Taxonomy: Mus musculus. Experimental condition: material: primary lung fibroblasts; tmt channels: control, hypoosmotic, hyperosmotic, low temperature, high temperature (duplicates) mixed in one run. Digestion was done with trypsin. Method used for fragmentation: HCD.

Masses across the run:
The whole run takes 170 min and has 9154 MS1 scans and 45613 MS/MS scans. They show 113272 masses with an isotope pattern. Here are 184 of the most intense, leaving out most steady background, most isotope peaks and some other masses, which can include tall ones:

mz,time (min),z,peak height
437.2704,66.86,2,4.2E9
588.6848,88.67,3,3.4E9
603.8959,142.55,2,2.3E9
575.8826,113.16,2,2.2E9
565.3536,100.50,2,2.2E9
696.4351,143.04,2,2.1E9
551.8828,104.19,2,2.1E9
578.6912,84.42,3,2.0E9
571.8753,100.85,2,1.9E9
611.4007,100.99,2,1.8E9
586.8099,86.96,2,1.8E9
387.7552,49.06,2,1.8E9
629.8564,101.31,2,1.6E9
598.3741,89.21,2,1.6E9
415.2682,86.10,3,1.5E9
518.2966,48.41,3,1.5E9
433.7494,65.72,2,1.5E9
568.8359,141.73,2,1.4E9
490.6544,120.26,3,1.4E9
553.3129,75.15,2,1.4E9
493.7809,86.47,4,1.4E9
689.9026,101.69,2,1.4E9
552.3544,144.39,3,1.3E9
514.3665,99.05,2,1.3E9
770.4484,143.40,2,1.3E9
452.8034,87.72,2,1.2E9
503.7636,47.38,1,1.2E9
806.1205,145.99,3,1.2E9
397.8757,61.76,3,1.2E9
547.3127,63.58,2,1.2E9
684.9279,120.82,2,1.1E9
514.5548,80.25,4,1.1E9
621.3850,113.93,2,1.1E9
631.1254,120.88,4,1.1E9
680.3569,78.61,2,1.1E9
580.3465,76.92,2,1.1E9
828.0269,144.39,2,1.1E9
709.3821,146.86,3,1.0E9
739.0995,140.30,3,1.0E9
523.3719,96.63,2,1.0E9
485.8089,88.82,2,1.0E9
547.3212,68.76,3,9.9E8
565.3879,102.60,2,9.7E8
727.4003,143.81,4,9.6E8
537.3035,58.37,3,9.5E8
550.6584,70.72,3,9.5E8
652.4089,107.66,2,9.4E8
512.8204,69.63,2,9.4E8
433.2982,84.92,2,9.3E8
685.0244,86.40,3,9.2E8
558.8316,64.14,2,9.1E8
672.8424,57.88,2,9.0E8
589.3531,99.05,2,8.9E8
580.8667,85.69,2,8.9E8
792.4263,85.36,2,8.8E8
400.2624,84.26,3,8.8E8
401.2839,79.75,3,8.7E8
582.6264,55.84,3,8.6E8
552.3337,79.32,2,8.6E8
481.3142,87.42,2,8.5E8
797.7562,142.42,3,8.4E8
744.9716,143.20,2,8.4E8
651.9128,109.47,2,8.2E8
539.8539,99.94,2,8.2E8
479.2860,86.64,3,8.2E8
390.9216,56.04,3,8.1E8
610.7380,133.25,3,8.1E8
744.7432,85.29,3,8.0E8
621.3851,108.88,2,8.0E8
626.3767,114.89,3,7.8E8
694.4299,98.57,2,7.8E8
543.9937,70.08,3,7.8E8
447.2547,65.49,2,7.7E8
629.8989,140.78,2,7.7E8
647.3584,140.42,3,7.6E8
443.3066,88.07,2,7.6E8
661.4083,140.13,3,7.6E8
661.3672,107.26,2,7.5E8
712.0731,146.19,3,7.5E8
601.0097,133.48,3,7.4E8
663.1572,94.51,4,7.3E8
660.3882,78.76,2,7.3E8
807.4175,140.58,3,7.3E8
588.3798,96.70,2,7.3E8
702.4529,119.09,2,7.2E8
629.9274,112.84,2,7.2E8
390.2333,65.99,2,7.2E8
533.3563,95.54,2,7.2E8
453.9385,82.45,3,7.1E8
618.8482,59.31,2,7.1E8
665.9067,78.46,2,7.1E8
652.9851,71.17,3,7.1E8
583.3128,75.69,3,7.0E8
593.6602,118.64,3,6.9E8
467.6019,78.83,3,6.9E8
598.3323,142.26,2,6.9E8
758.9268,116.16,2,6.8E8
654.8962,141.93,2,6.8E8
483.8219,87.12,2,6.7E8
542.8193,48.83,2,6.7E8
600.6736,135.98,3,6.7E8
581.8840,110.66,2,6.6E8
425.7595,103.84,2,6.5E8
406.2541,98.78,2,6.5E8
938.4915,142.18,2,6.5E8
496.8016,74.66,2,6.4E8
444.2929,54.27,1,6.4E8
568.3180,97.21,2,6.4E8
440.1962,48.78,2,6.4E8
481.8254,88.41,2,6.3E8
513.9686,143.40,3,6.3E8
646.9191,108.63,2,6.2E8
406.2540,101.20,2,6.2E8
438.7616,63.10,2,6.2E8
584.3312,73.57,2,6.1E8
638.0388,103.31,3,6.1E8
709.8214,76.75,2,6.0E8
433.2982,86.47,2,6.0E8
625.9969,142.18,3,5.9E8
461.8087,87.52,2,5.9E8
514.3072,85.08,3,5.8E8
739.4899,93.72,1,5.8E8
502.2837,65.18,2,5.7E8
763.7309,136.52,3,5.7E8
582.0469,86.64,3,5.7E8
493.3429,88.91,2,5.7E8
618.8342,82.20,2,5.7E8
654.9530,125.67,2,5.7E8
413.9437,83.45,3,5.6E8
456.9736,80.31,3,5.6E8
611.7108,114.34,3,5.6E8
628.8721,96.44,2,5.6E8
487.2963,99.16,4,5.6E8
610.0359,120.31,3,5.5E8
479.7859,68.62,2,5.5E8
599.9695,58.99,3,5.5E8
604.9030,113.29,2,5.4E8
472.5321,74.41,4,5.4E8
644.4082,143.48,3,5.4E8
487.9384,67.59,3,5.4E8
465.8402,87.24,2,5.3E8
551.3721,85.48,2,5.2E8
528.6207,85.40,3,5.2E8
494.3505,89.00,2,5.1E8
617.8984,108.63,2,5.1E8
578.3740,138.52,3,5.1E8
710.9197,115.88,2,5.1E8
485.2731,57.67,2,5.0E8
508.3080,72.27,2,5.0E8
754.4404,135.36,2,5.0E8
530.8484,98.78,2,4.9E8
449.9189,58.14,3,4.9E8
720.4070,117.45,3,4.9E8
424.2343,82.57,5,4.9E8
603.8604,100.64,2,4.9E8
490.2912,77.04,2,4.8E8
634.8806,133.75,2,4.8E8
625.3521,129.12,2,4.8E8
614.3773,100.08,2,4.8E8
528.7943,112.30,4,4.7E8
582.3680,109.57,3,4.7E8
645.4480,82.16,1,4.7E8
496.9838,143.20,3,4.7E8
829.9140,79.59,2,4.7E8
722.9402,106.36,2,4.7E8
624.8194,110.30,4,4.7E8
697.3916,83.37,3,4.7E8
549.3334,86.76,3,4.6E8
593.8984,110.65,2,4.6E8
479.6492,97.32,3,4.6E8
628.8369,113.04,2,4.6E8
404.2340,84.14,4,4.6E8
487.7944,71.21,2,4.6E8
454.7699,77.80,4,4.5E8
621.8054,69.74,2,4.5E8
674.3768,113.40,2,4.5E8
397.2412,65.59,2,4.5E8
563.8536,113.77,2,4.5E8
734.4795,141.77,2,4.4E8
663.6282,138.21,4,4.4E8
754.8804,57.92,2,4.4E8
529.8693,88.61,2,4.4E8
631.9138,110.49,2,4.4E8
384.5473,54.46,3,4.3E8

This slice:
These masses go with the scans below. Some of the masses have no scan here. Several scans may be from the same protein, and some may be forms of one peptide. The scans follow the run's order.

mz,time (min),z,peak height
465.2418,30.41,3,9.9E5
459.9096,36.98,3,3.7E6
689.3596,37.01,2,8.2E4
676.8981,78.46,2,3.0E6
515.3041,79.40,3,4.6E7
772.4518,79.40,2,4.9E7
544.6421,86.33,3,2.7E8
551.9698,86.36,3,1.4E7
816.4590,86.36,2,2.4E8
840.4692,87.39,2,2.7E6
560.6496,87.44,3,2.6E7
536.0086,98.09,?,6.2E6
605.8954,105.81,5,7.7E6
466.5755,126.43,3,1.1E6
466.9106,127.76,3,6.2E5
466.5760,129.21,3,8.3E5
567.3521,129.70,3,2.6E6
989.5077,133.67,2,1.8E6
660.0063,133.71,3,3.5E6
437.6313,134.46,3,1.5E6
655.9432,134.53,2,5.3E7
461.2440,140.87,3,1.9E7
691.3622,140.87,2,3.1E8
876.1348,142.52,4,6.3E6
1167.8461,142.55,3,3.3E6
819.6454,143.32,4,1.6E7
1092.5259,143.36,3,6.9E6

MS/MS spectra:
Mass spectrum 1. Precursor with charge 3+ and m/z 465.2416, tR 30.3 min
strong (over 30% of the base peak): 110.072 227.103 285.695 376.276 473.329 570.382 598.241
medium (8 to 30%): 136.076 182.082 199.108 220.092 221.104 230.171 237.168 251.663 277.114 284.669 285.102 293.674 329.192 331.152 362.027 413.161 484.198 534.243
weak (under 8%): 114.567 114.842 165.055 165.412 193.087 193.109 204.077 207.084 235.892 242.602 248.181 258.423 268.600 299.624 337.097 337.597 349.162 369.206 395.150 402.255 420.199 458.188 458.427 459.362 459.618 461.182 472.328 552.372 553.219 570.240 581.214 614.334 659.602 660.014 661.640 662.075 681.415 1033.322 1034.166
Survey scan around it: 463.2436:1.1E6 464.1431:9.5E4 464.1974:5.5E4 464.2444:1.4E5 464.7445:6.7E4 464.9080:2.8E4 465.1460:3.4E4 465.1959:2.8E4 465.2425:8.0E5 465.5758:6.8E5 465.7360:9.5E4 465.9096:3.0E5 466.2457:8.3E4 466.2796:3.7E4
Top candidate: HM(ox)QANPEPPK(tmt)
Reliability: almost certain, 99%
Protein: Ras suppressor protein 1 (Rsu1, Q01730)
Peaks accounted for: {"y2+": 473.329, "y1+": 376.276, "b5+": 598.241, "y3+": 570.382, "internal PE": 227.103, "y3++": 285.695, "Imm-H": 110.072, "internal PE-CO": 199.108, "b2+": 285.102, "b5-CH4SO+": 534.243, "tag ion": 230.171, "y2++": 237.168, "b4+": 484.198, "b2-CH4SO+": 221.104, "b3+": 413.161, "b5++": 299.624, "b3-H2O+": 395.150, "internal M(ox)QAN": 461.182, "b3-CH4SO+": 349.162, "b4-CH4SO+": 420.199, "y4-H2O+": 681.415, "y3-H2O+": 552.372, "b4++": 242.602, "b5-NH3+": 581.214, "b3++": 207.084}

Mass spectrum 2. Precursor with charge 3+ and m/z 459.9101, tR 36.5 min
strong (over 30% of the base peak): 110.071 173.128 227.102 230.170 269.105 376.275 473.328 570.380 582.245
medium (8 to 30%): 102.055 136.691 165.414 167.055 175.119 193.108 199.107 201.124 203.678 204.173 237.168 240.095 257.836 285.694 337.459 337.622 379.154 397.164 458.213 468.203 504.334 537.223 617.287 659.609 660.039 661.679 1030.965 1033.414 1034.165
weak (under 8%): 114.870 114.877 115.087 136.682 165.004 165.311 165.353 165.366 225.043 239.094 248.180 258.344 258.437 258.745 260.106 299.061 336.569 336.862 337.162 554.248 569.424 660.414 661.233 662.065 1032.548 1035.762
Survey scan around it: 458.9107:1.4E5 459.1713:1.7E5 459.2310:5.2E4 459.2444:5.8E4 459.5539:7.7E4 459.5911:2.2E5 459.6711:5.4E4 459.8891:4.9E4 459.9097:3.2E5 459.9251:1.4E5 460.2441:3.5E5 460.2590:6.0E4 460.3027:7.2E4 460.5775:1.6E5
Against scan 1, the neutral mass is about 15.99 Da lighter. The peaks in common include that scan's y1+, y2+, y2++, y3+ and y3++. Moved by the same mass: that scan's b2+ to 269.105, b3+ to 397.164, b4+ to 468.203, b5+ to 582.245.
Top candidate: HMQANPEPPK(tmt)
Reliability: almost certain, 99%
Protein: Ras suppressor protein 1 (Rsu1, Q01730)
Peaks accounted for: {"y1+": 376.275, "y2+": 473.328, "b5+": 582.245, "tag ion": 230.170, "Imm-H": 110.071, "y3+": 570.380, "b2+": 269.105, "internal PE": 227.102, "y3++": 285.694, "b3-H2O+": 379.154, "internal PE-CO": 199.107, "y2++": 237.168, "b4+": 468.203, "b3+": 397.164, "Imm-E": 102.055, "internal MQ": 260.106, "a5+": 554.248}

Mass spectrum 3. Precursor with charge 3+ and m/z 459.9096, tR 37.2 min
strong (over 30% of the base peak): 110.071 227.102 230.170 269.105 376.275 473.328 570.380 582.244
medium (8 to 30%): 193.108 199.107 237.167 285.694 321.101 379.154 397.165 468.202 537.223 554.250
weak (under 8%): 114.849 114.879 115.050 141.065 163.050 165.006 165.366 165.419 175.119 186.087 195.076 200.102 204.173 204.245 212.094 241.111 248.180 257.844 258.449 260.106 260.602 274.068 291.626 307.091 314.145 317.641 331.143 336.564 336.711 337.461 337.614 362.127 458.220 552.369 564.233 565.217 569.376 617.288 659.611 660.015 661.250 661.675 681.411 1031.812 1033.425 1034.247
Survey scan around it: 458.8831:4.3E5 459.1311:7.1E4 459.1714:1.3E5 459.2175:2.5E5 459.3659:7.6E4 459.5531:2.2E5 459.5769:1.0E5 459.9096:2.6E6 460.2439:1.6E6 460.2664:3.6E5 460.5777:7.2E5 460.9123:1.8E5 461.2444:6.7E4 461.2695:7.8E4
The same precursor as scan 2. Shared peaks include that scan's b3+, b4+, b5+, y1+, y2+, y2++, y3+ and y3++.
Top candidate: HMQANPEPPK(tmt)
Reliability: almost certain, 99%
Protein: Ras suppressor protein 1 (Rsu1, Q01730)
Peaks accounted for: {"y2+": 473.328, "y1+": 376.275, "b5+": 582.244, "y3+": 570.380, "Imm-H": 110.071, "b2+": 269.105, "tag ion": 230.170, "internal PE": 227.102, "y3++": 285.694, "internal PE-CO": 199.107, "b3-H2O+": 379.154, "b4+": 468.202, "b3+": 397.165, "y2++": 237.167, "a5+": 554.250, "b5++": 291.626, "internal MQ": 260.106, "a2+": 241.111, "b5-NH3+": 565.217, "internal QAN": 314.145, "internal AN": 186.087, "y4-H2O+": 681.411, "y3-H2O+": 552.369, "internal MQA": 331.143, "b5-H2O+": 564.233, "internal QA": 200.102}

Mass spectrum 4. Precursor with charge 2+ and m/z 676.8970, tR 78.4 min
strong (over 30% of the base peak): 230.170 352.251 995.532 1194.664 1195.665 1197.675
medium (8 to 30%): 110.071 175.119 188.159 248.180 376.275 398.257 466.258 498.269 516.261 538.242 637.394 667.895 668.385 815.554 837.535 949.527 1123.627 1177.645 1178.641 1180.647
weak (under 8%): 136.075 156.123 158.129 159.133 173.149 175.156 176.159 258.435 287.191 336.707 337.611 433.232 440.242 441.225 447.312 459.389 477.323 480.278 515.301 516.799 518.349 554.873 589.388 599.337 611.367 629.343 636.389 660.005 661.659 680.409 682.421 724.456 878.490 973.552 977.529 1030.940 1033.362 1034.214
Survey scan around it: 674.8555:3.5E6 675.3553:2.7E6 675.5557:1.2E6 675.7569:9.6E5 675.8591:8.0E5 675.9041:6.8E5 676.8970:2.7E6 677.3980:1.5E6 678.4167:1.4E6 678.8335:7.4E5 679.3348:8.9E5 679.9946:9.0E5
Top candidate: not identified

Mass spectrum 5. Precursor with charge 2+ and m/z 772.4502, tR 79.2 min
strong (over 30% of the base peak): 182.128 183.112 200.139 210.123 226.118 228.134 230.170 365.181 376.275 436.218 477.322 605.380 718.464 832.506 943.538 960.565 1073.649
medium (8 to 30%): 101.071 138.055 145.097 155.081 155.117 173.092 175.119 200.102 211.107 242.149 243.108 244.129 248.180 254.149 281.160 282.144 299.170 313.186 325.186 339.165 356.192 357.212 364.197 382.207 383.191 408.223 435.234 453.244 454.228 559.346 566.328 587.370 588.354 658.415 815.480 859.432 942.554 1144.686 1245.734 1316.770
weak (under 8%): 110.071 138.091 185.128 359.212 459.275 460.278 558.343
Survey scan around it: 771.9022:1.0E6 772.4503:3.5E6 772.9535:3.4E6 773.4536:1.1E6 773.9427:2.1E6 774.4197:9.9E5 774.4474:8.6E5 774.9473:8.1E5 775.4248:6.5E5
Top candidate: QVATALQNLQTK(tmt)
Reliability: almost certain, 99%
Protein: Vinculin (Vcl, Q64727)
Peaks accounted for: {"a2+": 200.139, "y2+": 477.322, "y3+": 605.380, "y1+": 376.275, "tag ion": 230.170, "y5+": 832.506, "y4+": 718.464, "b2+": 228.134, "y6+": 960.565, "y7+": 1073.649, "internal ATA-H2O": 226.118, "y6-NH3+": 943.538, "b2-H2O+": 210.123, "b3+": 299.170, "a1+": 101.071, "b3-H2O+": 281.160, "b4-NH3+": 383.191, "b5-H2O+": 453.244, "y3-NH3+": 588.354, "b4-H2O+": 382.207, "internal AT": 173.092, "b3-NH3+": 282.144, "y8+": 1144.686, "internal AT-H2O": 155.081, "internal LQ": 242.149, "internal LQN": 356.192, "y10+": 1316.770, "y9+": 1245.734, "b5-NH3+": 454.228, "internal AT-CO": 145.097, "b2-NH3+": 211.107, "y5-NH3+": 815.480, "y3-H2O+": 587.370, "internal ATA": 244.129, "internal QN": 243.108, "b6-H2O+": 566.328, "internal ATAL": 357.212, "y6-H2O+": 942.554, "internal ALQ": 313.186, "internal AL": 185.128}

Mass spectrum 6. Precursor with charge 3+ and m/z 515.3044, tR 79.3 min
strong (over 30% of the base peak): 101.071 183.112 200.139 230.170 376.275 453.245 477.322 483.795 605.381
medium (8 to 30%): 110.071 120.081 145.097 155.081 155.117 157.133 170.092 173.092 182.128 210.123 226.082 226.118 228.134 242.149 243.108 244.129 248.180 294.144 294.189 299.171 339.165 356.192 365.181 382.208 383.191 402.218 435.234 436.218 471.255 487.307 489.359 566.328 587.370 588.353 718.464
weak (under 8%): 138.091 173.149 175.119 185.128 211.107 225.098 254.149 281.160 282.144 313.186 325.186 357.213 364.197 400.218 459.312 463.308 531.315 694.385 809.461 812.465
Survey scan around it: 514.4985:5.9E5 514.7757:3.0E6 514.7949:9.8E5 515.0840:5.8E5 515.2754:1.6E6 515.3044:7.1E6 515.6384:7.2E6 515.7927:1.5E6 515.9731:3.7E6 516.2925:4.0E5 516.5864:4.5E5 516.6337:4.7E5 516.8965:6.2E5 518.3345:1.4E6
Same neutral mass as scan 5, at another charge and at about the same time. The peaks in common include scan 5's b2+, b3+, y1+, y2+, y3+ and y4+.
Top candidate: QVATALQNLQTK(tmt)
Reliability: almost certain, 99%
Protein: Vinculin (Vcl, Q64727)
Peaks accounted for: {"y2+": 477.322, "y1+": 376.275, "tag ion": 230.170, "y3+": 605.381, "a1+": 101.071, "a2+": 200.139, "b5-H2O+": 453.245, "y3-NH3+": 588.353, "internal ATA-H2O": 226.118, "internal LQ": 242.149, "b2+": 228.134, "internal AT-H2O": 155.081, "b5+": 471.255, "y3-H2O+": 587.370, "internal QN": 243.108, "internal AT": 173.092, "b4-H2O+": 382.208, "b6-H2O+": 566.328, "y3-H2O++": 294.189, "b2-H2O+": 210.123, "internal LQN": 356.192, "internal AL-CO": 157.133, "internal ATA": 244.129, "internal AT-CO": 145.097, "b4-NH3+": 383.191, "b3+": 299.171, "y4+": 718.464, "b3-H2O+": 281.160, "y2-H2O+": 459.312, "b2-NH3+": 211.107, "b7-H2O+": 694.385, "b3-NH3+": 282.144, "internal ALQ": 313.186, "internal ATAL": 357.213, "internal AL": 185.128, "b4+": 400.218}

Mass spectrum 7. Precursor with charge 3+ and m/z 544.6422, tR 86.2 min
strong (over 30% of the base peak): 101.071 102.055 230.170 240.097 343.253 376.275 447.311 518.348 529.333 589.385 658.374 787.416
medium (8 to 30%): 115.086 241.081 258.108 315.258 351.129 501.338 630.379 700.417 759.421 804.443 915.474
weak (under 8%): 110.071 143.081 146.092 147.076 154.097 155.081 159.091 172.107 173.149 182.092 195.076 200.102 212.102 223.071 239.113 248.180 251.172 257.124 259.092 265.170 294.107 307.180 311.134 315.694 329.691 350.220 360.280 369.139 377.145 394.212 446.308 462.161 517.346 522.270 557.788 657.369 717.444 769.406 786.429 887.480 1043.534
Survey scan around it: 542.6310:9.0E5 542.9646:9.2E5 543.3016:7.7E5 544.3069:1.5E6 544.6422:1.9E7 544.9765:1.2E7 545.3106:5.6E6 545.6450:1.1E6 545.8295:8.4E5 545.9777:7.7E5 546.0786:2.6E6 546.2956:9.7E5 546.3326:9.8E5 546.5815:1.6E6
Top candidate: (tmt)-LWEEQQAAAK(tmt)
Reliability: almost certain, 99%
Protein: Glucosidase 2 subunit beta (Prkcsh, O08795)
Peaks accounted for: {"b3+": 658.374, "y2+": 447.311, "y3+": 518.348, "y1+": 376.275, "b4+": 787.416, "b2+": 529.333, "tag ion": 230.170, "b1+": 343.253, "y4+": 589.385, "Imm-Q": 101.071, "internal EQ-H2O": 240.097, "Imm-E": 102.055, "b5+": 915.474, "a4+": 759.421, "a3+": 630.379, "a1+": 315.258, "internal EE-H2O": 241.081, "internal EQ": 258.108, "internal AA-CO": 115.086, "y5-NH3+": 700.417, "a2+": 501.338, "y5+": 717.444, "a5+": 887.480, "internal AA": 143.081, "internal QQ": 257.124, "internal QA": 200.102, "internal QA-CO": 172.107, "internal EE": 259.092, "b4-H2O+": 769.406, "b6+": 1043.534, "Imm-W": 159.091}

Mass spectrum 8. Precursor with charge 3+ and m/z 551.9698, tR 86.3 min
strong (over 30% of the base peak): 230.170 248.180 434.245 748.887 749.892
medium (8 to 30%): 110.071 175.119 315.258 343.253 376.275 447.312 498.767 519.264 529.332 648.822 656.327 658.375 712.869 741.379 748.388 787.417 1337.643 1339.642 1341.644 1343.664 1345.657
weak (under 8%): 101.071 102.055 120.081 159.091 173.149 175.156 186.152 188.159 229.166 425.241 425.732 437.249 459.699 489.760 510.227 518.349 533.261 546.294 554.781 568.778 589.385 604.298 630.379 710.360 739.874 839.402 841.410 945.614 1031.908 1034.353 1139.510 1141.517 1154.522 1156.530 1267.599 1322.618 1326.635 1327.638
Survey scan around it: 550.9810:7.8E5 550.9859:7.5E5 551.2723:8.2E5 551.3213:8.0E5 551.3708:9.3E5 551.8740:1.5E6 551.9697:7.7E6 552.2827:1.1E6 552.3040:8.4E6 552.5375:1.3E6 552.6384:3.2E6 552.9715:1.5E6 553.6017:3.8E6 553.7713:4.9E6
Top candidate: none found

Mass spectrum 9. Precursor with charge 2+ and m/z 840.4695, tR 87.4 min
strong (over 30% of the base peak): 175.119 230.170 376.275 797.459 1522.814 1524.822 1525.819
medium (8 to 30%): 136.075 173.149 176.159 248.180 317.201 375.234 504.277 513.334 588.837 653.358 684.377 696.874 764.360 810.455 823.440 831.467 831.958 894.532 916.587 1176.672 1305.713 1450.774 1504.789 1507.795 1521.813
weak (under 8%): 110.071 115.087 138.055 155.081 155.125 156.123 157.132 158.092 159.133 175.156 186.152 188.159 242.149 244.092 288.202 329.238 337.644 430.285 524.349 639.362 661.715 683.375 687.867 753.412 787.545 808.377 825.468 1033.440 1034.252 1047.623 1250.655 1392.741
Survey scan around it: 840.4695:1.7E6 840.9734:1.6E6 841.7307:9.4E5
Top candidate: (tmt)-SLK(tmt)EMEESIR
Reliability: almost certain, 99%
Protein: Glucosidase 2 subunit beta (Prkcsh, O08795)
Peaks accounted for: {"tag ion": 230.170, "y1+": 175.119, "y3+": 375.234, "parent-NH3++": 831.958, "b8++": 696.874, "y4+": 504.277, "parent-H2O++": 831.467, "y6+": 764.360, "b7++": 653.358, "b1+": 317.201, "b6+": 1176.672, "b7+": 1305.713, "b6++": 588.837, "b4+": 916.587, "b8+": 1392.741, "b8-H2O++": 687.867, "b9++": 753.412, "b3+": 787.545, "y2+": 288.202, "b2+": 430.285, "y8+": 1250.655, "b5+": 1047.623, "y1-NH3+": 158.092}

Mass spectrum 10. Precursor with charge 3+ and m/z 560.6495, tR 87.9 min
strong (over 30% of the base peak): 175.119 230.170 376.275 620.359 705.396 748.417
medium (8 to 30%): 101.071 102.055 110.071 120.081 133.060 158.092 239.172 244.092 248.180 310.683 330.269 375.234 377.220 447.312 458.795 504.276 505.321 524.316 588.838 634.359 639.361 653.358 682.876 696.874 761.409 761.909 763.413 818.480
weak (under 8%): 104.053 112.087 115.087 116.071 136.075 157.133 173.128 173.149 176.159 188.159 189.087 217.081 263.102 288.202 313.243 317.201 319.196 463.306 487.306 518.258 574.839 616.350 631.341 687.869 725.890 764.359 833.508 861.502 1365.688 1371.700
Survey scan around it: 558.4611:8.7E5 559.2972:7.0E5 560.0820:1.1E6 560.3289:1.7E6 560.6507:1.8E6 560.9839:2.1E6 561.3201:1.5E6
The same neutral mass as scan 9, in a different charge state and at about the same time. The peaks in common include scan 9's b6++, b7++, b8++, y1+, y2+, y3+, y4+ and y6+.
Top candidate: (tmt)-SLK(tmt)EMEESIR
Reliability: almost certain, 99%
Protein: Glucosidase 2 subunit beta (Prkcsh, O08795)
Peaks accounted for: {"tag ion": 230.170, "y1+": 175.119, "b7++": 653.358, "b6++": 588.838, "b8++": 696.874, "b4++": 458.795, "Imm-E": 102.055, "y1-NH3+": 158.092, "y3+": 375.234, "y4+": 504.276, "b5++": 524.316, "y2+": 288.202, "Imm-M": 104.053, "y6+": 764.359, "b1+": 317.201, "b8-H2O++": 687.869, "Imm-R-NH3": 112.087}

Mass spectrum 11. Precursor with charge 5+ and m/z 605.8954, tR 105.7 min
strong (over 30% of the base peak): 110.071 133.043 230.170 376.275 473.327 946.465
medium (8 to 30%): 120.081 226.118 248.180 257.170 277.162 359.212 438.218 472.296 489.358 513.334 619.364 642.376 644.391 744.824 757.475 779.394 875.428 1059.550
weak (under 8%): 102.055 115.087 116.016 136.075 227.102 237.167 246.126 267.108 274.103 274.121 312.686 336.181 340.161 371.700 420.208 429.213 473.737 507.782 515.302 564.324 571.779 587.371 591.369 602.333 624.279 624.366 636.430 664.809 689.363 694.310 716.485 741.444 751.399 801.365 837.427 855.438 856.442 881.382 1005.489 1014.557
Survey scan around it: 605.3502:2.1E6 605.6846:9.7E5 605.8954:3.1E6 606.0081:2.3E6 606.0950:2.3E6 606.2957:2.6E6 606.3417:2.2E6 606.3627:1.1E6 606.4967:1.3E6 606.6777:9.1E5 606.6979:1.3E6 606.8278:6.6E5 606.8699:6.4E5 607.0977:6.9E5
Top candidate: (tmt)-ELFC(cam)PEHGEC(cam)IC(cam)HIC(cam)LVEHK(tmt)
Reliability: almost certain, 99%
Protein: E3 ubiquitin/ISG15 ligase TRIM25 (Trim25, Q61510)
Peaks accounted for: {"Imm-H": 110.071, "y1+": 376.275, "tag ion": 230.170, "Imm-C(cam)": 133.043, "Imm-F": 120.081, "b3+": 619.364, "b2+": 472.296, "y2+": 513.334, "y2++": 257.170, "y3+": 642.376, "b4+": 779.394, "b1+": 359.212, "b10++": 744.824, "b6+": 1005.489, "y4+": 741.444, "internal C(cam)I": 274.121, "b9++": 664.809, "Imm-E": 102.055, "internal C(cam)I-CO": 246.126, "y6+": 1014.557, "b12++": 881.382, "y6++": 507.782, "y3-H2O++": 312.686, "y7++": 564.324, "y3-H2O+": 624.366, "a4+": 751.399, "a3+": 591.369, "internal PE": 227.102, "b7++": 571.779, "internal EH": 267.108, "b11++": 801.365}

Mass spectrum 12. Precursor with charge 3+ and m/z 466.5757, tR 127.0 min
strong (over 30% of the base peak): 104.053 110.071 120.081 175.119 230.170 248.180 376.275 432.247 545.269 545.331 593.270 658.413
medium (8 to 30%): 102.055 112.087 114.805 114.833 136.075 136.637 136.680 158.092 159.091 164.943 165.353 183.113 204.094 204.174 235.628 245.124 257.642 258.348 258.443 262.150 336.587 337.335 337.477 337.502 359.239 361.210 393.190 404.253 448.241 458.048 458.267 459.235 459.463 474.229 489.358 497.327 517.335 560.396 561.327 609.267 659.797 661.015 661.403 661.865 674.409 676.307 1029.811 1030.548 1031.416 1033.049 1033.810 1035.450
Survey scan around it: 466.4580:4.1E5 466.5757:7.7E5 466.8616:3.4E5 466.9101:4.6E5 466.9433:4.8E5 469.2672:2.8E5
Top candidate: (tmt)-MALLM(ox)AEMSR
Reliability: almost certain, 98%
Protein: Vinculin (Vcl, Q64727)
Peaks accounted for: {"b2+": 432.247, "b3+": 545.331, "tag ion": 230.170, "Imm-M": 104.053, "y1+": 175.119, "b4+": 658.413, "y5+": 593.270, "y6-CH4SO+": 676.307, "b1+": 361.210, "y1-NH3+": 158.092, "Imm-E": 102.055, "a2+": 404.253, "a3+": 517.335, "y3+": 393.190, "y2+": 262.150, "y2-NH3+": 245.124, "Imm-R-NH3": 112.087}

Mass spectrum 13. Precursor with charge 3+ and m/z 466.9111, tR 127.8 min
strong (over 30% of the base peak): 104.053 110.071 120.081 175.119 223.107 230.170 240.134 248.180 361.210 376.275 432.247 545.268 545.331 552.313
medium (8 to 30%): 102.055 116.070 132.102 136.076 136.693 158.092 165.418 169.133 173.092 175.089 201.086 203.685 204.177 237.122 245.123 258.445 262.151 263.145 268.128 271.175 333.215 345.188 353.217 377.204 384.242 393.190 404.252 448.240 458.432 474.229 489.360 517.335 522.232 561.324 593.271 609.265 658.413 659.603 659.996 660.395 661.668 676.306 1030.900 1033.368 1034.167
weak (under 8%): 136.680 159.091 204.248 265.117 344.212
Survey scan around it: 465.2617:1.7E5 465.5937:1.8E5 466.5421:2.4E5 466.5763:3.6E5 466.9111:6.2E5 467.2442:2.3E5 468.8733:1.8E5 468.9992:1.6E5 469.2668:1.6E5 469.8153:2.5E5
Top candidate: (tmt)-MALLM(ox)AEMSR at M+1
Reliability: almost certain, 99%
Protein: Vinculin (Vcl, Q64727)
Peaks accounted for: {"b3+": 545.331, "b2+": 432.247, "tag ion": 230.170, "Imm-M": 104.053, "y1+": 175.119, "b1+": 361.210, "b4+": 658.413, "y6-CH4SO+": 676.306, "y1-NH3+": 158.092, "a2+": 404.252, "y5+": 593.271, "a3+": 517.335, "y3+": 393.190, "y2-NH3+": 245.123, "Imm-E": 102.055, "y2+": 262.151, "a1+": 333.215, "y4+": 522.232}

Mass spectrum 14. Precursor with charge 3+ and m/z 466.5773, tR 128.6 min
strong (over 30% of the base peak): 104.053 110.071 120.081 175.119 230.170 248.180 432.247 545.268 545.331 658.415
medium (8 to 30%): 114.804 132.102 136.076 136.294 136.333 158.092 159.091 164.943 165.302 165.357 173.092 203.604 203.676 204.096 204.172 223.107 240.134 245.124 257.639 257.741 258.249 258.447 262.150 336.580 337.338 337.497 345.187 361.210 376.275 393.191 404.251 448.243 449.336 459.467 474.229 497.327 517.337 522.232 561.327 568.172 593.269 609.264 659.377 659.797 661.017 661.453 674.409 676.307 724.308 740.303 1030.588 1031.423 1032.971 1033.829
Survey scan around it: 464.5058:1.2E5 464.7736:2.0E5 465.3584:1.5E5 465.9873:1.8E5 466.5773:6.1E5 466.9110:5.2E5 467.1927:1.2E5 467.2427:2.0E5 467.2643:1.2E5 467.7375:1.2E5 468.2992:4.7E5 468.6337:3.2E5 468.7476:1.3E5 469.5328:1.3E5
Same precursor as scan 12, but 2 min later. Recurring here: scan 12's b1+, b2+, b3+, b4+, y1+, y2+, y3+ and y5+.
Top candidate: (tmt)-MALLM(ox)AEMSR
Reliability: almost certain, 99%
Protein: Vinculin (Vcl, Q64727)
Peaks accounted for: {"b3+": 545.331, "b2+": 432.247, "tag ion": 230.170, "Imm-M": 104.053, "y1+": 175.119, "b4+": 658.415, "y6-CH4SO+": 676.307, "y5+": 593.269, "b1+": 361.210, "y1-NH3+": 158.092, "y3+": 393.191, "y2-NH3+": 245.124, "a3+": 517.337, "y4+": 522.232, "a2+": 404.251, "y2+": 262.150, "y6+": 740.303}

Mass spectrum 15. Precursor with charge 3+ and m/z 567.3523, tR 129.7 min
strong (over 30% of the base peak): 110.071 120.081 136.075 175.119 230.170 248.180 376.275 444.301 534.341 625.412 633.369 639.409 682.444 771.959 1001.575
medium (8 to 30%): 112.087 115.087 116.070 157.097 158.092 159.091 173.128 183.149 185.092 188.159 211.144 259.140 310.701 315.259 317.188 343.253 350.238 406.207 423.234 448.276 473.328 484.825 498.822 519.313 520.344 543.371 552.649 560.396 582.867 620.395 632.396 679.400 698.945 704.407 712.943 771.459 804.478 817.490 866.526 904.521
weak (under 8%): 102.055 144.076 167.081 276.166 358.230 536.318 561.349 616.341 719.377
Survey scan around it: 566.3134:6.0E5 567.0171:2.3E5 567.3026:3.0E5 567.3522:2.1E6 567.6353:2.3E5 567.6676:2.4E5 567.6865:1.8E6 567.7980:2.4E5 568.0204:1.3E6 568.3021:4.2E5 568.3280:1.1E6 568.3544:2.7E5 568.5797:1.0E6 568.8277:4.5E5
Top candidate: (tmt)-LTVRPSLAPLFTR
Reliability: almost certain, 99%
Protein: Striated muscle-specific serine/threonine-protein kinase (Speg, Q62407)
Peaks accounted for: {"Imm-F": 120.081, "tag ion": 230.170, "y1+": 175.119, "y9+": 1001.575, "b8++": 534.341, "b10++": 639.409, "y5+": 633.369, "b4-NH3+": 682.444, "b2+": 444.301, "b4++": 350.238, "b9++": 582.867, "y1-NH3+": 158.092, "Imm-R-NH3": 112.087, "y6+": 704.407, "y2-NH3+": 259.140, "b1+": 343.253, "internal PL": 211.144, "internal PL-CO": 183.149, "internal PS": 185.092, "b3+": 543.371, "b6-NH3+": 866.526, "internal PS-CO": 157.097, "y12++": 679.400, "a1+": 315.259, "y7+": 817.490, "b11++": 712.943, "y3+": 423.234, "y3-NH3+": 406.207, "b7++": 498.822, "y8+": 904.521, "y5++": 317.188, "y2+": 276.166, "parent-H2O+++": 561.349, "internal PS-H2O": 167.081, "y5-NH3+": 616.341, "y4+": 536.318}

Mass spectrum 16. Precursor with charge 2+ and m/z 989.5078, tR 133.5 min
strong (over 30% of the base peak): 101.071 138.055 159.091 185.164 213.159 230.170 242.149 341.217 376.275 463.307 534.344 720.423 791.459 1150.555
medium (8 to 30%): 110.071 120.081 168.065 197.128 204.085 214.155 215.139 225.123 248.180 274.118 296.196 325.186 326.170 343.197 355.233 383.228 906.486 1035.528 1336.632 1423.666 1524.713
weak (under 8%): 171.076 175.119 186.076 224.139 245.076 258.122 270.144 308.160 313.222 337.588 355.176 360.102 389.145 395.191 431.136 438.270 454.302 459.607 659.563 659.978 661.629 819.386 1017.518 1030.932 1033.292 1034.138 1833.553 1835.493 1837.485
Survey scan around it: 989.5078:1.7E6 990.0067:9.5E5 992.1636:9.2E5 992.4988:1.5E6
Top candidate: VLQLTSWDEDAWASK(tmt)
Reliability: almost certain, 99%
Protein: Vinculin (Vcl, Q64727)
Peaks accounted for: {"Imm-Q": 101.071, "y3+": 534.344, "y2+": 463.307, "tag ion": 230.170, "b3+": 341.217, "y1+": 376.275, "internal LQ": 242.149, "y5+": 791.459, "y4+": 720.423, "b2+": 213.159, "a2+": 185.164, "y8+": 1150.555, "Imm-W": 159.091, "y10+": 1423.666, "y7+": 1035.528, "y6+": 906.486, "y9+": 1336.632, "internal LQ-CO": 214.155, "internal QLT-H2O": 325.186, "y11+": 1524.713, "internal LT-H2O": 197.128, "internal QLT": 343.197, "internal SW": 274.118, "internal LQL": 355.233, "internal LT": 215.139, "y7-H2O+": 1017.518, "b4+": 454.302, "internal DED": 360.102, "internal SWD": 389.145, "internal AW": 258.122, "internal DE": 245.076, "a3+": 313.222}

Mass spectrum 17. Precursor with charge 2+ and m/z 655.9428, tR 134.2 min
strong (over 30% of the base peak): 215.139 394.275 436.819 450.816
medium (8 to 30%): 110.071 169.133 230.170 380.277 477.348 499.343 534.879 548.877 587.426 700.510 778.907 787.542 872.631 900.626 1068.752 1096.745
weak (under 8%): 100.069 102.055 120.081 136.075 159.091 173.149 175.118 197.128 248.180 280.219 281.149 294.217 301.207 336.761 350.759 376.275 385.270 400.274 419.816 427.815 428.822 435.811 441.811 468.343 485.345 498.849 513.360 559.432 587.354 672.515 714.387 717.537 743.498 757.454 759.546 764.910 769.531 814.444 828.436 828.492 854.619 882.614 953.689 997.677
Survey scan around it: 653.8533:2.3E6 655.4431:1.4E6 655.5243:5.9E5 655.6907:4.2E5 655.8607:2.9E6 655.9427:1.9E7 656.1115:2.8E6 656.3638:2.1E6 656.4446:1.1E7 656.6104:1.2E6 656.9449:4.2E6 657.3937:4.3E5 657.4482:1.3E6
Top candidate: (tmt)-K(tmt)LSLPVPV
Reliability: almost certain, 98%
Protein: ER lumen protein-retaining receptor 3 (Kdelr3, Q8R1L4)
Peaks accounted for: {"y2+": 215.139, "b4++": 450.816, "b4+": 900.626, "b5++": 499.343, "b6++": 548.877, "b3+": 787.542, "a4+": 872.631, "tag ion": 230.170, "a6+": 1068.752, "b1+": 587.426, "b6+": 1096.745, "b2+": 700.510, "b5+": 997.677, "b4-H2O++": 441.811, "b4-H2O+": 882.614, "b3-H2O+": 769.531, "a3+": 759.546, "y2-H2O+": 197.128, "a1+": 559.432, "a2+": 672.515}

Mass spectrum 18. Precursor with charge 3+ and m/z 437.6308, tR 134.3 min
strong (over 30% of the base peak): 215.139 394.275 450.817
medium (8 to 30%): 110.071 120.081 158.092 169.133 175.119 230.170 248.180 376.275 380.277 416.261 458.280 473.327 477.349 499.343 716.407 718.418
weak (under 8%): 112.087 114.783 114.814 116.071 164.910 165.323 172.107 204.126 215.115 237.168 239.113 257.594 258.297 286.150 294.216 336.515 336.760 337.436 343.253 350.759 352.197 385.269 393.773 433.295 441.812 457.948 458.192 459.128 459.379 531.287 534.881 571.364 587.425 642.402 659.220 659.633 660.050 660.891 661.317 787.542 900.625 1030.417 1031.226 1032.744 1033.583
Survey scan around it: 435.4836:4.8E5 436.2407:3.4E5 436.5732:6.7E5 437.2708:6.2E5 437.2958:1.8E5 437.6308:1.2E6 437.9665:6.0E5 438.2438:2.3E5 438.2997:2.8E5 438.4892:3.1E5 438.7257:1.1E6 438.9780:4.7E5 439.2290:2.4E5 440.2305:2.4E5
The same neutral mass as scan 17, in a different charge state and at about the same time. The peaks in common include scan 17's b1+, b3+, b4+, b4++, b5++ and y2+.
Top candidate: (tmt)-K(tmt)LSLPVPV
Reliability: almost certain, 98%
Protein: ER lumen protein-retaining receptor 3 (Kdelr3, Q8R1L4)
Peaks accounted for: {"y2+": 215.139, "b3++": 394.275, "b4++": 450.817, "tag ion": 230.170, "b5++": 499.343, "b4+": 900.625, "b2++": 350.759, "b3-H2O++": 385.269, "b3+": 787.542, "b4-H2O++": 441.812, "b1++": 294.216, "b1+": 587.425}

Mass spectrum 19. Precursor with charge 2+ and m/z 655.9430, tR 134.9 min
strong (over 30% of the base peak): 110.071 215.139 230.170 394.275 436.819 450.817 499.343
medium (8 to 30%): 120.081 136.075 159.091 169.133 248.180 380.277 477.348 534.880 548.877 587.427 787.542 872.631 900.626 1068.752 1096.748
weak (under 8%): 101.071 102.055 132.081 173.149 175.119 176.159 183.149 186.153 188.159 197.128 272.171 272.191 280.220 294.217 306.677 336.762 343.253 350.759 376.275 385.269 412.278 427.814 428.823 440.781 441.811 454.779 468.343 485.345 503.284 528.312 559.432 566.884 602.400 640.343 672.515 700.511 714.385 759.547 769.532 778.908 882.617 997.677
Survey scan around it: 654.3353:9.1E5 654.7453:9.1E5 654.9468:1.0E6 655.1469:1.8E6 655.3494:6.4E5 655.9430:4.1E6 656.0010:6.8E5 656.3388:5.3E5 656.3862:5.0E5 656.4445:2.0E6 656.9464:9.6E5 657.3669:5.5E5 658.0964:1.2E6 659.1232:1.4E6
The same precursor as scan 17. Recurring here: scan 17's b3+, b4+, b4++, b5+, b5++, b6+, b6++ and y2+.
Top candidate: (tmt)-K(tmt)LSLPVPV
Reliability: almost certain, 98%
Protein: ER lumen protein-retaining receptor 3 (Kdelr3, Q8R1L4)
Peaks accounted for: {"y2+": 215.139, "b4++": 450.817, "tag ion": 230.170, "b5++": 499.343, "b4+": 900.626, "b6++": 548.877, "b3+": 787.542, "a4+": 872.631, "a6+": 1068.752, "b1+": 587.427, "b6+": 1096.748, "b2+": 700.511, "b5+": 997.677, "b4-H2O++": 441.811, "b4-H2O+": 882.617, "b3-H2O+": 769.532, "a3+": 759.547, "a1+": 559.432, "y2-H2O+": 197.128, "a2+": 672.515}

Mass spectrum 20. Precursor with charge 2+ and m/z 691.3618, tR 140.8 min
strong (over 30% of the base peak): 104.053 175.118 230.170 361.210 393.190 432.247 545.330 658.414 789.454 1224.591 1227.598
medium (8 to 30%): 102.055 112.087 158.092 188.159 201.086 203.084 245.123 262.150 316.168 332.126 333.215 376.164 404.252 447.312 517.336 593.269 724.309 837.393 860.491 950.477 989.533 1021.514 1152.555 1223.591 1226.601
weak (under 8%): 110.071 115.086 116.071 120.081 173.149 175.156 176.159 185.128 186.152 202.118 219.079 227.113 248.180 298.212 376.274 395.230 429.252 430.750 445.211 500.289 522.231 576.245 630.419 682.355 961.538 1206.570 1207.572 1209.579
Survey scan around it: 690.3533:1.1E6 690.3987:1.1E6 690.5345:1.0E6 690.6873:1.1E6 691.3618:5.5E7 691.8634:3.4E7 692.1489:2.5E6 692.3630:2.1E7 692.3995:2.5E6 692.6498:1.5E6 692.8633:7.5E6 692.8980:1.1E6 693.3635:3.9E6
Relative to scan 12, this peptide measures about 16.00 Da lighter. Shared peaks include that scan's b1+, b2+, b3+, b4+, y1+, y2+, y3+ and y5+.
Top candidate: (tmt)-MALLMAEMSR
Reliability: almost certain, 99%
Protein: Vinculin (Vcl, Q64727)
Peaks accounted for: {"tag ion": 230.170, "b4+": 658.414, "y1+": 175.118, "b3+": 545.330, "b2+": 432.247, "b1+": 361.210, "b5+": 789.454, "Imm-M": 104.053, "y3+": 393.190, "a1+": 333.215, "y9+": 1021.514, "b6+": 860.491, "b7+": 989.533, "y2-NH3+": 245.123, "y1-NH3+": 158.092, "y7+": 837.393, "y8+": 950.477, "y6+": 724.309, "internal MAE": 332.126, "Imm-R-NH3": 112.087, "a2+": 404.252, "internal AE": 201.086, "y3-NH3+": 376.164, "y2+": 262.150, "Imm-E": 102.055, "a3+": 517.336, "y5+": 593.269, "internal MA": 203.084, "internal LMA": 316.168, "internal ALL": 298.212, "parent-H2O++": 682.355, "internal MS": 219.079, "y4+": 522.231, "internal AL": 185.128, "internal ALLM": 429.252, "internal LMAE": 445.211, "a4+": 630.419, "a7+": 961.538, "y5-NH3+": 576.245}

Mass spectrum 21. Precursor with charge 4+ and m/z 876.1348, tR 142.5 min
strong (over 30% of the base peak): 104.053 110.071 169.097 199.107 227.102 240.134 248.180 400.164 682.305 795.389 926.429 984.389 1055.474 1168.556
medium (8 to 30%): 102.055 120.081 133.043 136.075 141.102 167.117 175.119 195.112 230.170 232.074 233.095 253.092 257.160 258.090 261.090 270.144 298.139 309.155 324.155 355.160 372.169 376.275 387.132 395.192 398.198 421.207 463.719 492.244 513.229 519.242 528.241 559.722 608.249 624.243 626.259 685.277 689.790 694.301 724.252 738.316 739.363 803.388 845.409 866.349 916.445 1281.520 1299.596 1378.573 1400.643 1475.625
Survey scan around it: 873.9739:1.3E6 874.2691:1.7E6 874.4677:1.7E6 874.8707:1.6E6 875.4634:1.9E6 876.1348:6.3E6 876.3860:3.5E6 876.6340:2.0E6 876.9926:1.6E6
Top candidate: (tmt)-C(cam)EYLMELMTPAAC(cam)PEPPPEAPSDGDHDEL at M+1
Reliability: almost certain, 99%
Protein: Glucosidase 2 subunit beta (Prkcsh, O08795)
Peaks accounted for: {"b6+": 1055.474, "b4+": 795.389, "internal PE": 227.102, "Imm-M": 104.053, "Imm-H": 110.071, "b5+": 926.429, "b3+": 682.305, "internal PAA": 240.134, "b7+": 1168.556, "internal PA": 169.097, "internal PAAC(cam)": 400.164, "y9+": 984.389, "internal TP": 199.107, "tag ion": 230.170, "internal C(cam)PE": 387.132, "internal ME": 261.090, "Imm-E": 102.055, "internal PEP": 324.155, "y13++": 689.790, "b2+": 519.242, "internal PP": 195.112, "y14++": 738.316, "y12+": 1281.520, "internal PAAC(cam)PE": 626.259, "internal PA-CO": 141.102, "internal MT": 233.095, "y4+": 513.229, "y14+": 1475.625, "Imm-Y": 136.075, "internal PEA": 298.139, "Imm-C(cam)": 133.043, "b8+": 1299.596, "y13+": 1378.573, "internal DH": 253.092, "internal PPEA": 395.192, "y6+": 685.277, "internal C(cam)P": 258.090, "internal PEPP": 421.207, "internal PP-CO": 167.117, "internal TPA": 270.144, "b9+": 1400.643, "internal AC(cam)": 232.074, "internal PPPEA": 492.244}

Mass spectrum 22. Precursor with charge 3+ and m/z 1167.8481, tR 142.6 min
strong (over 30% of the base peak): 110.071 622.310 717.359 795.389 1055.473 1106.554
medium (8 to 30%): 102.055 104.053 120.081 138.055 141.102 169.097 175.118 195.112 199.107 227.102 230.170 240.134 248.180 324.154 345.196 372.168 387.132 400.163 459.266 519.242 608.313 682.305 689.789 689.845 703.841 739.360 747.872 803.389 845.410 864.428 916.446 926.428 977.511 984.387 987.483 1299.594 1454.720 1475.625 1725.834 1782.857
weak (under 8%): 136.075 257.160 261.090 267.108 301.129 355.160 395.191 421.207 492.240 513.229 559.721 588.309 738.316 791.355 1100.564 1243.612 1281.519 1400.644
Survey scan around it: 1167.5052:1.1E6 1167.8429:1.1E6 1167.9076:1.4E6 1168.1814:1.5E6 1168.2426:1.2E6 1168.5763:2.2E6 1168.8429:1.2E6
Top candidate: (tmt)-C(cam)EYLMELMTPAAC(cam)PEPPPEAPSDGDHDEL at M+1
Reliability: highly likely, 90%
Protein: Glucosidase 2 subunit beta (Prkcsh, O08795)
Peaks accounted for: {"Imm-H": 110.071, "b6+": 1055.473, "b4+": 795.389, "b5+": 926.428, "internal PAA": 240.134, "b3+": 682.305, "tag ion": 230.170, "y9+": 984.387, "Imm-M": 104.053, "b8+": 1299.594, "b2+": 519.242, "internal PEP": 324.154, "internal C(cam)PE": 387.132, "y14+": 1475.625, "internal PAAC(cam)": 400.163, "y13++": 689.789, "Imm-E": 102.055, "y12+": 1281.519, "internal PEPP": 421.207, "b9+": 1400.644, "y4+": 513.229, "y14++": 738.316, "Imm-Y": 136.075, "internal PPEA": 395.191}

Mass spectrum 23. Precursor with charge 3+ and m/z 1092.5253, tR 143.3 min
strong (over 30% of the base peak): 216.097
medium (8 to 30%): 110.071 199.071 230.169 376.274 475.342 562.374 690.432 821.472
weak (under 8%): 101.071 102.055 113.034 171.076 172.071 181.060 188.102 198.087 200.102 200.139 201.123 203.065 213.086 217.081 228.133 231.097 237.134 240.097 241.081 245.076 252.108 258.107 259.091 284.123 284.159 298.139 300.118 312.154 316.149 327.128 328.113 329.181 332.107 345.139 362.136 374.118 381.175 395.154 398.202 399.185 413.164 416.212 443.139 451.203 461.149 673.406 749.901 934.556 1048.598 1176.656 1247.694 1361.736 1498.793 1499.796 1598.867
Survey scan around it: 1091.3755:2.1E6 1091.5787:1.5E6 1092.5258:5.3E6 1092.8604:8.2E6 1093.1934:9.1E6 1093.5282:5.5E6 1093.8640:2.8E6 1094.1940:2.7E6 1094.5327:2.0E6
Top candidate: TNISDEESEQATEMLVHNAQNLMQSVK(tmt)
Reliability: almost certain, 99%
Protein: Vinculin (Vcl, Q64727)
Peaks accounted for: {"b2+": 216.097, "y1+": 376.274, "y3+": 562.374, "tag ion": 230.169, "Imm-H": 110.071, "y5+": 821.472, "y4+": 690.432, "b2-NH3+": 199.071, "y2+": 475.342, "b3+": 329.181, "a2+": 188.102, "internal HN": 252.108, "internal NI-CO": 200.139, "y11+ iso1": 1499.796, "b2-H2O+": 198.087, "internal SD": 203.065, "y11+": 1498.793, "y10+": 1361.736, "internal DE": 245.076, "internal ES": 217.081, "internal SDE": 332.107, "y7+": 1048.598, "internal EE": 259.091, "y9+": 1247.694, "internal IS": 201.123, "internal NI": 228.133, "y6+": 934.556, "internal TE": 231.097, "y11++": 749.901, "internal SEQ": 345.139, "internal SDEE": 461.149, "b4-NH3+": 399.185, "internal VH": 237.134, "internal TEM": 362.136, "internal EE-H2O": 241.081, "Imm-E": 102.055, "y4-NH3+": 673.406, "Imm-Q": 101.071, "internal DEE": 374.118, "y8+": 1176.656, "internal ISD-H2O": 298.139, "b3-NH3+": 312.154, "internal EQ": 258.107, "internal QA": 200.102, "internal EQ-H2O": 240.097, "internal TE-H2O": 213.086, "b4+": 416.212, "internal ISD": 316.149, "internal SEQ-H2O": 327.128, "internal HNAQ": 451.203, "b4-H2O+": 398.202}

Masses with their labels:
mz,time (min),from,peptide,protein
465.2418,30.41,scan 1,HM(ox)QANPEPPK(tmt),Rsu1
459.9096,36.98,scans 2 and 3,HMQANPEPPK(tmt),Rsu1
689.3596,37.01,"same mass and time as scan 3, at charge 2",HMQANPEPPK(tmt),Rsu1
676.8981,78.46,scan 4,not assigned,-
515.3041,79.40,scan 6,QVATALQNLQTK(tmt),Vcl
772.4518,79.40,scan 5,QVATALQNLQTK(tmt),Vcl
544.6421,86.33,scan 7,(tmt)-LWEEQQAAAK(tmt),Prkcsh
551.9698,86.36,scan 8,not assigned,-
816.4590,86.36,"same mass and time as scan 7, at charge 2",(tmt)-LWEEQQAAAK(tmt),Prkcsh
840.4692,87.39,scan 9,(tmt)-SLK(tmt)EMEESIR,Prkcsh
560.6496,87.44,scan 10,(tmt)-SLK(tmt)EMEESIR,Prkcsh
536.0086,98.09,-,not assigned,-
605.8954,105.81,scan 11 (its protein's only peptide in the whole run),(tmt)-ELFC(cam)PEHGEC(cam)IC(cam)HIC(cam)LVEHK(tmt),Trim25 (rests on one peptide)
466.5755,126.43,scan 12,(tmt)-MALLM(ox)AEMSR,Vcl
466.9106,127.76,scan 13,(tmt)-MALLM(ox)AEMSR at M+1,Vcl
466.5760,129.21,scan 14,(tmt)-MALLM(ox)AEMSR,Vcl
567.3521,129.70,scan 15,(tmt)-LTVRPSLAPLFTR,Speg
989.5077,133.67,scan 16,VLQLTSWDEDAWASK(tmt),Vcl
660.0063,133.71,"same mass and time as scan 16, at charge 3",VLQLTSWDEDAWASK(tmt),Vcl
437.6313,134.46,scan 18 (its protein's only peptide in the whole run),(tmt)-K(tmt)LSLPVPV,Kdelr3 (rests on one peptide)
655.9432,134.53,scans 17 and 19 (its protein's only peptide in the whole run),(tmt)-K(tmt)LSLPVPV,Kdelr3 (rests on one peptide)
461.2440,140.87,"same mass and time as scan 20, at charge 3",(tmt)-MALLMAEMSR,Vcl
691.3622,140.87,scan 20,(tmt)-MALLMAEMSR,Vcl
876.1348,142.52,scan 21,(tmt)-C(cam)EYLMELMTPAAC(cam)PEPPPEAPSDGDHDEL at M+1,Prkcsh
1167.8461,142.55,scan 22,(tmt)-C(cam)EYLMELMTPAAC(cam)PEPPPEAPSDGDHDEL at M+1,Prkcsh
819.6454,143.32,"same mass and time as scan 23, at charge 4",TNISDEESEQATEMLVHNAQNLMQSVK(tmt),Vcl
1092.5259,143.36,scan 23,TNISDEESEQATEMLVHNAQNLMQSVK(tmt),Vcl

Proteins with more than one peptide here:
- Scans 5, 6, 12, 13, 14, 16, 20 and 23: 4 peptides of Vinculin (Vcl, Q64727). These scans cover residues 247-261, 465-476, 926-935 and 1009-1035 of its 1066 residues.
- Scans 7, 9, 10, 21 and 22: 3 peptides of Glucosidase 2 subunit beta (Prkcsh, O08795). These scans cover residues 197-206, 376-385 and 493-521 of its 521 residues.